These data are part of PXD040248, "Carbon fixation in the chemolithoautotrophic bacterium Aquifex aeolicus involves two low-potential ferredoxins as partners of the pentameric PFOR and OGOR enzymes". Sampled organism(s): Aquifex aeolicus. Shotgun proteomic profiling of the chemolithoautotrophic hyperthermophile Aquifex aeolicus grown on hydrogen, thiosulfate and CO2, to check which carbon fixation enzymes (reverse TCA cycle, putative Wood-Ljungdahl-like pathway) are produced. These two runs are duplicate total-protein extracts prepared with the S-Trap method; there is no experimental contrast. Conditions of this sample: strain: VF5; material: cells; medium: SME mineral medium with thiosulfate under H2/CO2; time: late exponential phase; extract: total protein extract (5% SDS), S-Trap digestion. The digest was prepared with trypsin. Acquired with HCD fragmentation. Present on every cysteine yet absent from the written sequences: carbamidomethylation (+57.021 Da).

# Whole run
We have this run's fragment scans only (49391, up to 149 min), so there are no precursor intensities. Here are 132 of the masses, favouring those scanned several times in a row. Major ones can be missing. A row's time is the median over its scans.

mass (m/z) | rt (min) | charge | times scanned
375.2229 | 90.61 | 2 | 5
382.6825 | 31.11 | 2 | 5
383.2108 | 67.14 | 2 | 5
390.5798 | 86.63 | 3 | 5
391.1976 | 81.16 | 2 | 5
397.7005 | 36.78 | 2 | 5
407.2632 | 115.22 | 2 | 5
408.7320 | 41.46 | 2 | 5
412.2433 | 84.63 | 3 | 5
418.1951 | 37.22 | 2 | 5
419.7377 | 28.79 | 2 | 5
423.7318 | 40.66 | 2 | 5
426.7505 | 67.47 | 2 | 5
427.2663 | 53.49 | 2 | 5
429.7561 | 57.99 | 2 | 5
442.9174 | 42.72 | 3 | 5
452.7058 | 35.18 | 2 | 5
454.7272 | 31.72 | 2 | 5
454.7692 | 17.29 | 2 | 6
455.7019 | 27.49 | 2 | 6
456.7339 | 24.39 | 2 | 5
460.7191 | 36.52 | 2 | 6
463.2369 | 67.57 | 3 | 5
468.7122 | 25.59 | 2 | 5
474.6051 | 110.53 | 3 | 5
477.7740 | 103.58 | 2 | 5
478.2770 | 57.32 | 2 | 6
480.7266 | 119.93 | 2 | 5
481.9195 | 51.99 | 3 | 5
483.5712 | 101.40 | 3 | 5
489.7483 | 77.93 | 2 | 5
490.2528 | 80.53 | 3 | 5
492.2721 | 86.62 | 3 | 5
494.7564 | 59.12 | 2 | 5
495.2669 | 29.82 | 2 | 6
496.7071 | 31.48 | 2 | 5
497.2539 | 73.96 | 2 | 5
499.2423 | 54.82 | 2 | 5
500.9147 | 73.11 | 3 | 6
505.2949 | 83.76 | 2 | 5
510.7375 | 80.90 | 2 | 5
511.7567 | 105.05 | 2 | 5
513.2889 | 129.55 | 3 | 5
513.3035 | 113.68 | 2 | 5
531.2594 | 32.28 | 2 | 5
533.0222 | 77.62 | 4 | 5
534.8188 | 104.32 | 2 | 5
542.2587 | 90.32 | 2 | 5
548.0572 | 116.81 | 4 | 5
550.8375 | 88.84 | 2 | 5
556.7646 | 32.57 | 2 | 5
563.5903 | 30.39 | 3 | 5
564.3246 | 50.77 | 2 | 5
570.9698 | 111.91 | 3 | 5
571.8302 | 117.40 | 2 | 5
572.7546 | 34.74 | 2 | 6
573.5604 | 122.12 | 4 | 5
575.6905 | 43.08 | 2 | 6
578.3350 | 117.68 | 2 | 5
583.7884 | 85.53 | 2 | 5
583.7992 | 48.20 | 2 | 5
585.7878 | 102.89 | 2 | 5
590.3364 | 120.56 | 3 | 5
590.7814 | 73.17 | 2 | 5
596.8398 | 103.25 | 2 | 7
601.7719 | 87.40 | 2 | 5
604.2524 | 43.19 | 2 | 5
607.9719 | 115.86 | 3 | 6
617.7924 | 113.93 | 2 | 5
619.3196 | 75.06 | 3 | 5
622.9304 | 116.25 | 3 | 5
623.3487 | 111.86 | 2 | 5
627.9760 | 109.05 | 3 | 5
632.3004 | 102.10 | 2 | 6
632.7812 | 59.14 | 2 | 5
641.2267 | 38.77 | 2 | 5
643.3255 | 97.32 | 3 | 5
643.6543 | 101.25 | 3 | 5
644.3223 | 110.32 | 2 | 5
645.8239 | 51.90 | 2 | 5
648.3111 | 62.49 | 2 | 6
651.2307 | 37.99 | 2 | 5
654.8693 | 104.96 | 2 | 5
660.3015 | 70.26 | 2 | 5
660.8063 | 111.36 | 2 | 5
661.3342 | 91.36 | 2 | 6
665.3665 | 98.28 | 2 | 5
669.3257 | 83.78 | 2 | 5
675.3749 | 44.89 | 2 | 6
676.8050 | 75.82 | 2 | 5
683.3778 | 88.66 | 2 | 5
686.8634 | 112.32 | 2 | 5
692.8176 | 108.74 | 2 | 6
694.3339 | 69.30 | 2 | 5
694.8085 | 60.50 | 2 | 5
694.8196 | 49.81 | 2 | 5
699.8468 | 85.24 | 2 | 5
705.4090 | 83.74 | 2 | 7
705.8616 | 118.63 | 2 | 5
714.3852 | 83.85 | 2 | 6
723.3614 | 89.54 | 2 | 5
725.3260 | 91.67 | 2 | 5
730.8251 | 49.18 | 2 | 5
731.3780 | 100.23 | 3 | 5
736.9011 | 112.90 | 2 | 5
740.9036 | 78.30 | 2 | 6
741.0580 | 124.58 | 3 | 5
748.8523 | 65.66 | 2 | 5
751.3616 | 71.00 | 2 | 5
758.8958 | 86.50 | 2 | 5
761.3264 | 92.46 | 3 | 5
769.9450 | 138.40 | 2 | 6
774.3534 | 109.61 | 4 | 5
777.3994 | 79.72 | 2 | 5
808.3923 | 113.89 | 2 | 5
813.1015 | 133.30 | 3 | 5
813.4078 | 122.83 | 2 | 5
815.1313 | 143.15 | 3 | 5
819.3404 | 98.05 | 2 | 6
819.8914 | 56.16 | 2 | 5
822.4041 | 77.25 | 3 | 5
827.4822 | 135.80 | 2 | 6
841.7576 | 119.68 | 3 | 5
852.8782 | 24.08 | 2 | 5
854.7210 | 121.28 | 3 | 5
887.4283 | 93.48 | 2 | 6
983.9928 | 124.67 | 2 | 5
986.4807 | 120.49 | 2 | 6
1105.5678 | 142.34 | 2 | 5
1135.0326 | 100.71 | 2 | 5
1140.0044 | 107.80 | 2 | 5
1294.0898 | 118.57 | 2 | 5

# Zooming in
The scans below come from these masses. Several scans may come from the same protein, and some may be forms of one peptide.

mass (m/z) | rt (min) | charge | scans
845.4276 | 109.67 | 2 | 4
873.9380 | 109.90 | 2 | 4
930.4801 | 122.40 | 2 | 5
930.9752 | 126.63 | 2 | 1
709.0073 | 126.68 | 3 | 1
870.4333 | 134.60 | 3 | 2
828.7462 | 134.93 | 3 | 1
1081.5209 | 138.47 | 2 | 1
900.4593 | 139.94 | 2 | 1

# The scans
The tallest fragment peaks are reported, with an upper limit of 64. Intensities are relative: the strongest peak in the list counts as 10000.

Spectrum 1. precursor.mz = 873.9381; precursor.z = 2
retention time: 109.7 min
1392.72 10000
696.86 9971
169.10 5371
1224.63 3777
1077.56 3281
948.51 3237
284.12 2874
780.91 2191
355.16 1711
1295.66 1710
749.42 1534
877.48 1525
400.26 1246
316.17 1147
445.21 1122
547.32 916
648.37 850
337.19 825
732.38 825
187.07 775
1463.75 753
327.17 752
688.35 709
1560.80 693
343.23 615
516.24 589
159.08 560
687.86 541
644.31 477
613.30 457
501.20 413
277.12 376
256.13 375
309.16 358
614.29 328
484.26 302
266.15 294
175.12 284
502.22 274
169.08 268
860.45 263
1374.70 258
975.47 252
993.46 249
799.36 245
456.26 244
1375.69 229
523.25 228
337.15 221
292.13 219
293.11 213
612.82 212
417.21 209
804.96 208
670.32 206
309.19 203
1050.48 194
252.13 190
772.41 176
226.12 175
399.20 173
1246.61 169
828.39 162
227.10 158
Interpretation: GEPAPAFEAQTTFGPVK
P(correct): 0.99
Other possibilities: none
Interpreted peaks:
1392.72 10000 y13
696.86 9971 y13^2
169.10 5371 int. PA
1224.63 3777 y11
1077.56 3281 y10
948.51 3237 y9
284.12 2874 b3
780.91 2191 y15^2
355.16 1711 b4
1295.66 1710 y12
749.42 1534 y7
877.48 1525 y8
400.26 1246 y4
316.17 1147 int. PAF
445.21 1122 int. PAFE
547.32 916 y5
648.37 850 y6
337.19 825 int. PAPA
732.38 825 y14^2
187.07 775 b2
1463.75 753 y14
327.17 752 a4
688.35 709 y13-NH3^2
1560.80 693 y15
343.23 615 y3
516.24 589 int. PAFEA
159.08 560 a2
687.86 541 y13-H2O^2
644.31 477 int. PAFEAQ
613.30 457 n/a
501.20 413 n/a
277.12 376 int. FE
256.13 375 a3
309.16 358 n/a
614.29 328 n/a
484.26 302 int. PAPAF
266.15 294 int. PAP
175.12 284 n/a
502.22 274 n/a
169.08 268 n/a
860.45 263 y8-NH3
1374.70 258 y13-H2O
975.47 252 n/a
993.46 249 n/a
799.36 245 b8
456.26 244 n/a
1375.69 229 y13-NH3
523.25 228 b6
337.15 221 b4-H2O
292.13 219 n/a
293.11 213 n/a
612.82 212 n/a
417.21 209 n/a
804.96 208 n/a
670.32 206 b7
309.19 203 n/a
1050.48 194 n/a
252.13 190 n/a
772.41 176 n/a
226.12 175 n/a
399.20 173 n/a
1246.61 169 n/a
828.39 162 n/a
227.10 158 int. EP

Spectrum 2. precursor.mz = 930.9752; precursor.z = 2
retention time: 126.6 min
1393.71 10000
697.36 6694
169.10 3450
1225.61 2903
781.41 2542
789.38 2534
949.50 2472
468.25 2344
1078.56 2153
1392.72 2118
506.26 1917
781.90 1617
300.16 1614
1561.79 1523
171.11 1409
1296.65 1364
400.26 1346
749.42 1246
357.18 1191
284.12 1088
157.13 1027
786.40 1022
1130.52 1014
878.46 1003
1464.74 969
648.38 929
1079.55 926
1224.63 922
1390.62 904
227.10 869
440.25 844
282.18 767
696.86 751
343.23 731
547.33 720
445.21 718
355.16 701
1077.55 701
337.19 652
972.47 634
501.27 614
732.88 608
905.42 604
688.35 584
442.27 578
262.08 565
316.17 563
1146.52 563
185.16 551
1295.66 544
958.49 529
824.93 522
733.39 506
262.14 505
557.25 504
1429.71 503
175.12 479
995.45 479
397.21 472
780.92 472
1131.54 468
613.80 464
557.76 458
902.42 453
Relative to scan 1, this peptide measures about 114.07 Da heavier. The peaks in common include that scan's y3, y4, y5, y6 and y7.
Interpretation: LGEPAPAFEAQ[Deamidated]TTFGPVK
P(correct): 0.99
Other possibilities: none
Interpreted peaks:
1393.71 10000 y13
697.36 6694 y13^2
169.10 3450 int. PA
1225.61 2903 y11
781.41 2542 y15^2
789.38 2534 n/a
949.50 2472 y9
468.25 2344 b5
1078.56 2153 y10
1392.72 2118 n/a
506.26 1917 n/a
781.90 1617 n/a
300.16 1614 b3
1561.79 1523 y15
171.11 1409 b2
1296.65 1364 y12
400.26 1346 y4
749.42 1246 y7
357.18 1191 n/a
284.12 1088 int. GEP
157.13 1027 n/a
786.40 1022 n/a
1130.52 1014 n/a
878.46 1003 y8
1464.74 969 y14
648.38 929 y6
1079.55 926 n/a
1224.63 922 n/a
1390.62 904 n/a
227.10 869 int. EP
440.25 844 a5
282.18 767 n/a
696.86 751 n/a
343.23 731 y3
547.33 720 y5
445.21 718 int. PAFE
355.16 701 int. GEPA
1077.55 701 n/a
337.19 652 int. PAPA
972.47 634 n/a
501.27 614 n/a
732.88 608 y14^2
905.42 604 n/a
688.35 584 y13-H2O^2
442.27 578 n/a
262.08 565 n/a
316.17 563 int. PAF
1146.52 563 n/a
185.16 551 n/a
1295.66 544 n/a
958.49 529 n/a
824.93 522 n/a
733.39 506 n/a
262.14 505 n/a
557.25 504 n/a
1429.71 503 n/a
175.12 479 n/a
995.45 479 n/a
397.21 472 b4
780.92 472 n/a
1131.54 468 n/a
613.80 464 n/a
557.76 458 n/a
902.42 453 n/a

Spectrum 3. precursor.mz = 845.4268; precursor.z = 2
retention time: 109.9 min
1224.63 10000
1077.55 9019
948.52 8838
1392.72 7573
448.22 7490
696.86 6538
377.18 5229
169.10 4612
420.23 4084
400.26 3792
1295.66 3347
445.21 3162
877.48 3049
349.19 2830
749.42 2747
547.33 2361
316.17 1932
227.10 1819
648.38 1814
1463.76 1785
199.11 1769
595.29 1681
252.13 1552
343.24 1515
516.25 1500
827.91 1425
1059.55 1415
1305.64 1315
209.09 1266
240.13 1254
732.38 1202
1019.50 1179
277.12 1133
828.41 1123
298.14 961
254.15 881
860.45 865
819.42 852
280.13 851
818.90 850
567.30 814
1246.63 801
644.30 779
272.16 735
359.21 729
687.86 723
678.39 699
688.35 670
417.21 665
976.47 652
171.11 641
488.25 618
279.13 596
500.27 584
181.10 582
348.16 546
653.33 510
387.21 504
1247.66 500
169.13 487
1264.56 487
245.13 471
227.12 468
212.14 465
Relative to scan 1, the neutral mass is about 57.02 Da lighter. The peaks in common include that scan's y9, y10, y11, y12, y13, y13^2, y14 and y14^2. Shifted by that mass: scan 1's b3 to 227.10 (b2 here), b4 to 298.14 (b3 here).
Interpretation: EPAPAFEAQTTFGPVK
P(correct): 0.99
Other possibilities: none
Interpreted peaks:
1224.63 10000 y11
1077.55 9019 y10
948.52 8838 y9
1392.72 7573 y13
448.22 7490 b5-H2O
696.86 6538 y13^2
377.18 5229 b4-H2O
169.10 4612 int. PA
420.23 4084 n/a
400.26 3792 y4
1295.66 3347 y12
445.21 3162 int. PAFE
877.48 3049 y8
349.19 2830 n/a
749.42 2747 y7
547.33 2361 y5
316.17 1932 int. PAF
227.10 1819 b2
648.38 1814 y6
1463.76 1785 y14
199.11 1769 a2
595.29 1681 b6-H2O
252.13 1552 n/a
343.24 1515 y3
516.25 1500 int. PAFEA
827.91 1425 n/a
1059.55 1415 y10-H2O
1305.64 1315 n/a
209.09 1266 b2-H2O
240.13 1254 int. APA
732.38 1202 y14^2
1019.50 1179 n/a
277.12 1133 int. FE
828.41 1123 n/a
298.14 961 b3
254.15 881 int. GPV
860.45 865 y8-NH3
819.42 852 n/a
280.13 851 b3-H2O
818.90 850 n/a
567.30 814 n/a
1246.63 801 n/a
644.30 779 int. PAFEAQ
272.16 735 n/a
359.21 729 n/a
687.86 723 y13-H2O^2
678.39 699 n/a
688.35 670 y13-NH3^2
417.21 665 n/a
976.47 652 n/a
171.11 641 n/a
488.25 618 n/a
279.13 596 n/a
500.27 584 n/a
181.10 582 n/a
348.16 546 int. AFE
653.33 510 n/a
387.21 504 int. APAF
1247.66 500 n/a
169.13 487 n/a
1264.56 487 n/a
245.13 471 n/a
227.12 468 n/a
212.14 465 n/a

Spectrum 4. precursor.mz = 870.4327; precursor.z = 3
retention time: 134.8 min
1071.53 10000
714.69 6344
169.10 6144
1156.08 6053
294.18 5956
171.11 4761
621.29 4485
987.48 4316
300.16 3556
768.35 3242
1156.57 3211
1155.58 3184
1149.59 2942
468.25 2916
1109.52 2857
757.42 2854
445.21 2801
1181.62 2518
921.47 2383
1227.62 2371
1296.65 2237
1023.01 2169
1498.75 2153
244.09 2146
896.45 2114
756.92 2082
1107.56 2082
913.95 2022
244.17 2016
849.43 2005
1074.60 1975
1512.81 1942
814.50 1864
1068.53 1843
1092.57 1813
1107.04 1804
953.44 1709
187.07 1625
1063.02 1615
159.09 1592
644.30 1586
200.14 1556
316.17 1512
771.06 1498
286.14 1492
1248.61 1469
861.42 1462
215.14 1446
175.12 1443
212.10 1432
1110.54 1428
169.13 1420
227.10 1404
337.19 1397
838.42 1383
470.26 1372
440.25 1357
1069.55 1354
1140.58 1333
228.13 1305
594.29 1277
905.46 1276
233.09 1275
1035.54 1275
Against scan 2, the neutral mass is about 748.34 Da heavier. Recurring here: scan 2's b2, b3 and b5. Moved by the same mass, divided by the ion's charge: that scan's y13^2 to 1071.53 (y19^2 here), y14^2 to 1107.04 (y20^2 here), y15^2 to 1155.58 (y21^2 here).
Interpretation: LGEPAPAFEAQTTFGPVKFPDDFK
P(correct): 0.99
Other possibilities: none
Interpreted peaks:
1071.53 10000 y19^2
714.69 6344 n/a
169.10 6144 int. PA
1156.08 6053 y21^2 isotope
294.18 5956 y2
171.11 4761 b2
621.29 4485 y5
987.48 4316 y17^2
300.16 3556 b3
768.35 3242 y6
1156.57 3211 n/a
1155.58 3184 y21^2
1149.59 2942 y10
468.25 2916 b5
1109.52 2857 n/a
757.42 2854 n/a
445.21 2801 int. PAFE
1181.62 2518 n/a
921.47 2383 b18^2
1227.62 2371 n/a
1296.65 2237 y11
1023.01 2169 y18^2
1498.75 2153 y13
244.09 2146 n/a
896.45 2114 y7
756.92 2082 n/a
1107.56 2082 n/a
913.95 2022 y16^2
244.17 2016 n/a
849.43 2005 y15^2
1074.60 1975 n/a
1512.81 1942 n/a
814.50 1864 n/a
1068.53 1843 n/a
1092.57 1813 y9
1107.04 1804 y20^2
953.44 1709 n/a
187.07 1625 int. GE
1063.02 1615 y19-NH3^2
159.09 1592 n/a
644.30 1586 int. PAFEAQ
200.14 1556 n/a
316.17 1512 int. PAF
771.06 1498 n/a
286.14 1492 n/a
1248.61 1469 y23^2
861.42 1462 n/a
215.14 1446 n/a
175.12 1443 n/a
212.10 1432 n/a
1110.54 1428 n/a
169.13 1420 n/a
227.10 1404 int. EP
337.19 1397 int. PAPA
838.42 1383 n/a
470.26 1372 n/a
440.25 1357 a5
1069.55 1354 n/a
1140.58 1333 n/a
228.13 1305 n/a
594.29 1277 n/a
905.46 1276 n/a
233.09 1275 n/a
1035.54 1275 n/a

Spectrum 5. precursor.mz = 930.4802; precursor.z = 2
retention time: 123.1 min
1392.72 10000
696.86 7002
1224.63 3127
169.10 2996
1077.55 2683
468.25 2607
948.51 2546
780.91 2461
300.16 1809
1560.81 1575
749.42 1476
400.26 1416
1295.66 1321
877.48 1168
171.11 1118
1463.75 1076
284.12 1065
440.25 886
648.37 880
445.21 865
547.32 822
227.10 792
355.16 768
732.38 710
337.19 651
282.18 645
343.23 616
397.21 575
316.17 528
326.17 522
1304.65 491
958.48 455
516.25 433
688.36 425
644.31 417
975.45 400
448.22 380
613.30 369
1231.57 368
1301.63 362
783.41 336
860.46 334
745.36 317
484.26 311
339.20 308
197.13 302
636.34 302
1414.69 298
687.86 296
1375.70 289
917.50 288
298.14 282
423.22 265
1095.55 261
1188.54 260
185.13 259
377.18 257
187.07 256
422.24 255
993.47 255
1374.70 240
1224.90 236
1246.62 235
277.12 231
Relative to scan 2, this peptide measures about 0.99 Da lighter. Recurring here: scan 2's b3, b4, b5, y3, y4, y5, y6 and y7. Moved by the same mass: scan 2's y8 to 877.48, y9 to 948.51, y10 to 1077.55, y11 to 1224.63, y12 to 1295.66.
Interpretation: LGEPAPAFEAQTTFGPVK
P(correct): 0.99
Other possibilities: none
Interpreted peaks:
1392.72 10000 y13
696.86 7002 y13^2
1224.63 3127 y11
169.10 2996 int. PA
1077.55 2683 y10
468.25 2607 b5
948.51 2546 y9
780.91 2461 y15^2
300.16 1809 b3
1560.81 1575 y15
749.42 1476 y7
400.26 1416 y4
1295.66 1321 y12
877.48 1168 y8
171.11 1118 b2
1463.75 1076 y14
284.12 1065 int. GEP
440.25 886 a5
648.37 880 y6
445.21 865 int. PAFE
547.32 822 y5
227.10 792 int. EP
355.16 768 int. GEPA
732.38 710 y14^2
337.19 651 int. PAPA
282.18 645 n/a
343.23 616 y3
397.21 575 b4
316.17 528 int. PAF
326.17 522 n/a
1304.65 491 n/a
958.48 455 n/a
516.25 433 int. PAFEA
688.36 425 n/a
644.31 417 n/a
975.45 400 n/a
448.22 380 n/a
613.30 369 n/a
1231.57 368 n/a
1301.63 362 n/a
783.41 336 n/a
860.46 334 y8-NH3
745.36 317 n/a
484.26 311 int. PAPAF
339.20 308 n/a
197.13 302 int. PV
636.34 302 b7
1414.69 298 n/a
687.86 296 y13-H2O^2
1375.70 289 y13-NH3
917.50 288 n/a
298.14 282 int. EPA
423.22 265 n/a
1095.55 261 n/a
1188.54 260 n/a
185.13 259 n/a
377.18 257 n/a
187.07 256 int. GE
422.24 255 n/a
993.47 255 n/a
1374.70 240 y13-H2O
1224.90 236 n/a
1246.62 235 n/a
277.12 231 int. FE

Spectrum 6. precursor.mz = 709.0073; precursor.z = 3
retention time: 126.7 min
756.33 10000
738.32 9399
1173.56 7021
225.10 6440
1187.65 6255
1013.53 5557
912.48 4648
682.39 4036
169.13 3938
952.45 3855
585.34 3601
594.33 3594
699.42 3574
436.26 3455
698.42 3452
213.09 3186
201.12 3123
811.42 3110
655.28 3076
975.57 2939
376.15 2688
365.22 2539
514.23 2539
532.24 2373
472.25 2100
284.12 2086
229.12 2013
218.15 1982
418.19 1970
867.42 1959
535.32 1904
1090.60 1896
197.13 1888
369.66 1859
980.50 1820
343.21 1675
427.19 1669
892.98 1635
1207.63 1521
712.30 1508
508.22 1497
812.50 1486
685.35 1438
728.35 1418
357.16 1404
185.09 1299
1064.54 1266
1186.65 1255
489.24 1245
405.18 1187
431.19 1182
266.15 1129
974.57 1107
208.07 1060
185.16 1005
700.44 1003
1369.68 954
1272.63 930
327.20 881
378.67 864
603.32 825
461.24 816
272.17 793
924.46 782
Interpretation: SHPADFTPVCTTEFVAFAK
P(correct): 0.99
Other possibilities: none
Interpreted peaks:
756.33 10000 b7
738.32 9399 b7-H2O
1173.56 7021 y10
225.10 6440 b2
1187.65 6255 n/a
1013.53 5557 y9
912.48 4648 y8
682.39 4036 y6
169.13 3938 int. PV-CO
952.45 3855 b9
585.34 3601 n/a
594.33 3594 n/a
699.42 3574 n/a
436.26 3455 y4
698.42 3452 n/a
213.09 3186 n/a
201.12 3123 y2-NH3
811.42 3110 n/a
655.28 3076 b6
975.57 2939 n/a
376.15 2688 n/a
365.22 2539 y3
514.23 2539 n/a
532.24 2373 int. PADFT
472.25 2100 n/a
284.12 2086 int. PAD
229.12 2013 n/a
218.15 1982 y2
418.19 1970 b8-H2O^2
867.42 1959 n/a
535.32 1904 y5
1090.60 1896 n/a
197.13 1888 int. PV
369.66 1859 b7-H2O^2
980.50 1820 n/a
343.21 1675 n/a
427.19 1669 b8^2
892.98 1635 n/a
1207.63 1521 n/a
712.30 1508 n/a
508.22 1497 b5
812.50 1486 n/a
685.35 1438 y12^2
728.35 1418 n/a
357.16 1404 int. PVC
185.09 1299 n/a
1064.54 1266 n/a
1186.65 1255 n/a
489.24 1245 n/a
405.18 1187 n/a
431.19 1182 int. PADF
266.15 1129 n/a
974.57 1107 n/a
208.07 1060 n/a
185.16 1005 n/a
700.44 1003 n/a
1369.68 954 y12
1272.63 930 y11
327.20 881 n/a
378.67 864 b7^2
603.32 825 n/a
461.24 816 n/a
272.17 793 n/a
924.46 782 a9

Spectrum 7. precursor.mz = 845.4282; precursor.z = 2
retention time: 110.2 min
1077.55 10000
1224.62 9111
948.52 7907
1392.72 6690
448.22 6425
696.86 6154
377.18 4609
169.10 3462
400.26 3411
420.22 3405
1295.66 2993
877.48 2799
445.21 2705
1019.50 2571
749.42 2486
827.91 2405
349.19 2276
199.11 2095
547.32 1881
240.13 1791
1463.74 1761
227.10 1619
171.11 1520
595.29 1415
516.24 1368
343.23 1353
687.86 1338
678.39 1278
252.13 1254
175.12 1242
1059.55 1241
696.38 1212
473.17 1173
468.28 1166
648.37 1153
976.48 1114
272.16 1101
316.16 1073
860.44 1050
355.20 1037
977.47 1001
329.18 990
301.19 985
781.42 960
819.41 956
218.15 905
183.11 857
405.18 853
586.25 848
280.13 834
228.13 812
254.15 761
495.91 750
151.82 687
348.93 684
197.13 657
Same precursor as scan 3 and at about the same time. Shared peaks include that scan's y8, y9, y10, y11, y12, y13, y13^2 and y14.
Interpretation: EPAPAFEAQTTFGPVK
P(correct): 0.99
Other possibilities: none
Interpreted peaks:
1077.55 10000 y10
1224.62 9111 y11
948.52 7907 y9
1392.72 6690 y13
448.22 6425 b5-H2O
696.86 6154 y13^2
377.18 4609 b4-H2O
169.10 3462 int. PA
400.26 3411 y4
420.22 3405 n/a
1295.66 2993 y12
877.48 2799 y8
445.21 2705 int. PAFE
1019.50 2571 n/a
749.42 2486 y7
827.91 2405 n/a
349.19 2276 n/a
199.11 2095 a2
547.32 1881 y5
240.13 1791 int. APA
1463.74 1761 y14
227.10 1619 b2
171.11 1520 n/a
595.29 1415 b6-H2O
516.24 1368 int. PAFEA
343.23 1353 y3
687.86 1338 y13-H2O^2
678.39 1278 n/a
252.13 1254 n/a
175.12 1242 n/a
1059.55 1241 y10-H2O
696.38 1212 n/a
473.17 1173 n/a
468.28 1166 n/a
648.37 1153 y6
976.48 1114 n/a
272.16 1101 n/a
316.16 1073 int. PAF
860.44 1050 y8-NH3
355.20 1037 n/a
977.47 1001 n/a
329.18 990 n/a
301.19 985 n/a
781.42 960 n/a
819.41 956 n/a
218.15 905 n/a
183.11 857 n/a
405.18 853 n/a
586.25 848 n/a
280.13 834 b3-H2O
228.13 812 n/a
254.15 761 int. GPV
495.91 750 n/a
151.82 687 n/a
348.93 684 n/a
197.13 657 int. PV

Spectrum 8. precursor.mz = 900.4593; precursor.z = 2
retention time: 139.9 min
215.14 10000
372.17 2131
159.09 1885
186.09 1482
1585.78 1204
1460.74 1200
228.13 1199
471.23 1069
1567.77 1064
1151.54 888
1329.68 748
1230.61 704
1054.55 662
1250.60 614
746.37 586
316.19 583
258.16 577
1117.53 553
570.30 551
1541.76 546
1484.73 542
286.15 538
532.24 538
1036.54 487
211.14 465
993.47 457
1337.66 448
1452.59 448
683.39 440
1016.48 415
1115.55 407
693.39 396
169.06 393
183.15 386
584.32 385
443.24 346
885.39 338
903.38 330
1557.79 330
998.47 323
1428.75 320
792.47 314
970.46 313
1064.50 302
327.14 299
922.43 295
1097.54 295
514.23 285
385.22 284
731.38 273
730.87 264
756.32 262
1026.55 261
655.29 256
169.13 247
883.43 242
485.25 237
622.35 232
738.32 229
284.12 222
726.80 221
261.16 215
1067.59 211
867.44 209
Interpretation: GQWVVLFSHPADFTPV
P(correct): 0.99
Other possibilities: none
Interpreted peaks:
215.14 10000 y2
372.17 2131 b3
159.09 1885 imm W
186.09 1482 b2
1585.78 1204 b14
1460.74 1200 n/a
228.13 1199 n/a
471.23 1069 b4
1567.77 1064 b14-H2O
1151.54 888 n/a
1329.68 748 y12
1230.61 704 y11
1054.55 662 b9
1250.60 614 n/a
746.37 586 y7
316.19 583 y3
258.16 577 int. WV-CO
1117.53 553 y10
570.30 551 b5
1541.76 546 n/a
1484.73 542 b13
286.15 538 int. WV
532.24 538 int. PADFT
1036.54 487 b9-H2O
211.14 465 n/a
993.47 457 n/a
1337.66 448 b12
1452.59 448 n/a
683.39 440 b6
1016.48 415 n/a
1115.55 407 n/a
693.39 396 n/a
169.06 393 b2-NH3
183.15 386 n/a
584.32 385 n/a
443.24 346 a4
885.39 338 n/a
903.38 330 n/a
1557.79 330 a14
998.47 323 n/a
1428.75 320 y13
792.47 314 n/a
970.46 313 y9
1064.50 302 n/a
327.14 299 n/a
922.43 295 n/a
1097.54 295 n/a
514.23 285 n/a
385.22 284 int. WVV
731.38 273 n/a
730.87 264 n/a
756.32 262 n/a
1026.55 261 a9
655.29 256 n/a
169.13 247 n/a
883.43 242 y8
485.25 237 int. LFSH
622.35 232 n/a
738.32 229 n/a
284.12 222 int. PAD
726.80 221 n/a
261.16 215 int. LF
1067.59 211 n/a
867.44 209 n/a

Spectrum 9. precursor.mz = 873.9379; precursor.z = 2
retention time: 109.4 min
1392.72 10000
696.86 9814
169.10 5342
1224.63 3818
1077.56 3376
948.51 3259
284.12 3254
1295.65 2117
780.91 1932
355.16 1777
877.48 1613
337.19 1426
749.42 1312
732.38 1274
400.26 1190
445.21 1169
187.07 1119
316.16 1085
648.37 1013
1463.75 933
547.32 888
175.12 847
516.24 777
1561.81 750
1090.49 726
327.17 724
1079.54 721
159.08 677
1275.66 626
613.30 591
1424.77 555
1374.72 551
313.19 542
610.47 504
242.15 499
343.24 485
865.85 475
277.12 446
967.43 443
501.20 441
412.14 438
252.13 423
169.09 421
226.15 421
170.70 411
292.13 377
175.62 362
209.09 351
The same precursor as scan 1 and at about the same time. Recurring here: scan 1's y10, y11, y12, y13, y13^2, y14, y14^2 and y15^2.
Interpretation: GEPAPAFEAQTTFGPVK
P(correct): 0.99
Other possibilities: none
Interpreted peaks:
1392.72 10000 y13
696.86 9814 y13^2
169.10 5342 int. PA
1224.63 3818 y11
1077.56 3376 y10
948.51 3259 y9
284.12 3254 b3
1295.65 2117 y12
780.91 1932 y15^2
355.16 1777 b4
877.48 1613 y8
337.19 1426 int. PAPA
749.42 1312 y7
732.38 1274 y14^2
400.26 1190 y4
445.21 1169 int. PAFE
187.07 1119 b2
316.16 1085 int. PAF
648.37 1013 y6
1463.75 933 y14
547.32 888 y5
175.12 847 n/a
516.24 777 int. PAFEA
1561.81 750 n/a
1090.49 726 n/a
327.17 724 a4
1079.54 721 n/a
159.08 677 a2
1275.66 626 n/a
613.30 591 n/a
1424.77 555 n/a
1374.72 551 y13-H2O
313.19 542 n/a
610.47 504 n/a
242.15 499 n/a
343.24 485 y3
865.85 475 n/a
277.12 446 int. FE
967.43 443 n/a
501.20 441 n/a
412.14 438 n/a
252.13 423 n/a
169.09 421 n/a
226.15 421 n/a
170.70 411 n/a
292.13 377 n/a
175.62 362 n/a
209.09 351 n/a

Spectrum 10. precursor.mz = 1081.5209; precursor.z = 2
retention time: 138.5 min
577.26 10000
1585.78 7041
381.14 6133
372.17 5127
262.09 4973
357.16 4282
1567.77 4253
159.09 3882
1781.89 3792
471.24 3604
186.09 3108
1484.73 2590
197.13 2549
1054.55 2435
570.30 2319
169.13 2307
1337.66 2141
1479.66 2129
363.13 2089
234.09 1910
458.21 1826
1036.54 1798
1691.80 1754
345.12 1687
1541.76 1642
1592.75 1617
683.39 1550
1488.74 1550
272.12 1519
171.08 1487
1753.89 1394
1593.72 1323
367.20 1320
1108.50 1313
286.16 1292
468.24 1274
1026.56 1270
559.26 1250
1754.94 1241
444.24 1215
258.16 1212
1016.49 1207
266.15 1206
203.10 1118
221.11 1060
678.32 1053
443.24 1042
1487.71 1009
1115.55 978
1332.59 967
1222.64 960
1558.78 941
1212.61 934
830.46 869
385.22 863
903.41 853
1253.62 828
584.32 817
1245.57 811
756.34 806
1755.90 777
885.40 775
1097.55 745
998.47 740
Against scan 8, the neutral mass is about 362.12 Da heavier. Recurring here: that scan's b3, b4, b5, b6, b9, b12, b13 and b14. Shifted by that mass: that scan's y2 to 577.26 (y5 here), y3 to 678.32 (y6 here), y7 to 1108.50 (y10 here), y8 to 1245.57 (y11 here), y9 to 1332.59 (y12 here).
Interpretation: GQWVVLFSHPADFTPVCTT
P(correct): 0.99
Other possibilities: none
Interpreted peaks:
577.26 10000 y5
1585.78 7041 b14
381.14 6133 y3
372.17 5127 b3
262.09 4973 int. CT
357.16 4282 int. PVC
1567.77 4253 b14-H2O
159.09 3882 imm W
1781.89 3792 b16
471.24 3604 b4
186.09 3108 b2
1484.73 2590 b13
197.13 2549 int. PV
1054.55 2435 b9
570.30 2319 b5
169.13 2307 int. PV-CO
1337.66 2141 b12
1479.66 2129 y13
363.13 2089 y3-H2O
234.09 1910 int. CT-CO
458.21 1826 int. TPVC
1036.54 1798 b9-H2O
1691.80 1754 y15
345.12 1687 n/a
1541.76 1642 n/a
1592.75 1617 y14
683.39 1550 b6
1488.74 1550 n/a
272.12 1519 n/a
171.08 1487 n/a
1753.89 1394 n/a
1593.72 1323 n/a
367.20 1320 n/a
1108.50 1313 y10
286.16 1292 int. WV
468.24 1274 n/a
1026.56 1270 a9
559.26 1250 y5-H2O
1754.94 1241 n/a
444.24 1215 n/a
258.16 1212 int. WV-CO
1016.49 1207 n/a
266.15 1206 n/a
203.10 1118 y2-H2O
221.11 1060 y2
678.32 1053 y6
443.24 1042 a4
1487.71 1009 n/a
1115.55 978 n/a
1332.59 967 y12
1222.64 960 b11
1558.78 941 n/a
1212.61 934 n/a
830.46 869 b7
385.22 863 int. WVV
903.41 853 n/a
1253.62 828 n/a
584.32 817 n/a
1245.57 811 y11
756.34 806 n/a
1755.90 777 n/a
885.40 775 n/a
1097.55 745 n/a
998.47 740 n/a

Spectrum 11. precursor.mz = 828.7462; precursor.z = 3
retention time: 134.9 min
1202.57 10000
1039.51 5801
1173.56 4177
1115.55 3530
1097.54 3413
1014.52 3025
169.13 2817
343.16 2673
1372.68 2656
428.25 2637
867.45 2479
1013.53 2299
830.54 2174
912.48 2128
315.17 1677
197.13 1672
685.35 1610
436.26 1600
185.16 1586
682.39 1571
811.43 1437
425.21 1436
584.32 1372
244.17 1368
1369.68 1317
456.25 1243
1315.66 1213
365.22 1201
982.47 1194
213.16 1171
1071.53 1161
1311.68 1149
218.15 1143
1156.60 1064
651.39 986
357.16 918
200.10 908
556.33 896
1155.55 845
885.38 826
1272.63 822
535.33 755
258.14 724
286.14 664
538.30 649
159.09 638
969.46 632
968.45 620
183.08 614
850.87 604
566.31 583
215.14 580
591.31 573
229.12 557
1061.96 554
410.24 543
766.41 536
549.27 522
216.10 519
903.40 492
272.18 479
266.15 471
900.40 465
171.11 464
Relative to scan 6, this peptide measures about 359.22 Da heavier. The peaks in common include that scan's y5, y6, y8, y9, y10, y11, y12 and y12^2. Shifted by that mass: scan 6's b2 to 584.32 (b5 here), b7 to 1115.55 (b10 here), b9 to 1311.68 (b12 here).
Interpretation: VLFSHPADFTPVCTTEFVAFAK
P(correct): 0.99
Other possibilities: none
Interpreted peaks:
1202.57 10000 n/a
1039.51 5801 n/a
1173.56 4177 y10
1115.55 3530 b10
1097.54 3413 b10-H2O
1014.52 3025 n/a
169.13 2817 int. PV-CO
343.16 2673 n/a
1372.68 2656 n/a
428.25 2637 n/a
867.45 2479 n/a
1013.53 2299 y9
830.54 2174 n/a
912.48 2128 y8
315.17 1677 n/a
197.13 1672 int. PV
685.35 1610 y12^2
436.26 1600 y4
185.16 1586 a2
682.39 1571 y6
811.43 1437 y7
425.21 1436 b8-H2O^2
584.32 1372 b5
244.17 1368 n/a
1369.68 1317 y12
456.25 1243 n/a
1315.66 1213 n/a
365.22 1201 y3
982.47 1194 n/a
213.16 1171 b2
1071.53 1161 n/a
1311.68 1149 b12
218.15 1143 y2
1156.60 1064 n/a
651.39 986 n/a
357.16 918 int. PVC
200.10 908 n/a
556.33 896 n/a
1155.55 845 y10-H2O
885.38 826 n/a
1272.63 822 y11
535.33 755 y5
258.14 724 n/a
286.14 664 n/a
538.30 649 n/a
159.09 638 n/a
969.46 632 n/a
968.45 620 n/a
183.08 614 n/a
850.87 604 n/a
566.31 583 b5-H2O
215.14 580 n/a
591.31 573 n/a
229.12 557 n/a
1061.96 554 n/a
410.24 543 n/a
766.41 536 n/a
549.27 522 b10-H2O^2
216.10 519 n/a
903.40 492 n/a
272.18 479 n/a
266.15 471 n/a
900.40 465 n/a
171.11 464 int. VA

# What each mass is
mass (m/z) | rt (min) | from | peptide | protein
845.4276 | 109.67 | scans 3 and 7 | EPAPAFEAQTTFGPVK | aq_858
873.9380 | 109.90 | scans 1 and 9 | GEPAPAFEAQTTFGPVK | aq_858
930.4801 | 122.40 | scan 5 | LGEPAPAFEAQTTFGPVK | aq_858
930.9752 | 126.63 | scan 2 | LGEPAPAFEAQ[Deamidated]TTFGPVK | aq_858
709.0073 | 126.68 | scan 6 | SHPADFTPVCTTEFVAFAK | aq_858
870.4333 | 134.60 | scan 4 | LGEPAPAFEAQTTFGPVKFPDDFK | aq_858
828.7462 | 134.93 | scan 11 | VLFSHPADFTPVCTTEFVAFAK | aq_858
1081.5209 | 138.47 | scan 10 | GQWVVLFSHPADFTPVCTT | aq_858
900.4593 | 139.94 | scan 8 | GQWVVLFSHPADFTPV | aq_858

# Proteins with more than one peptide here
- Scans 1, 2, 3, 4, 5, 6, 7, 8, 9, 10 and 11: 8 peptides of Peroxiredoxin (aq_858, O67024). These scans cover residues 9-58 of its 222 residues.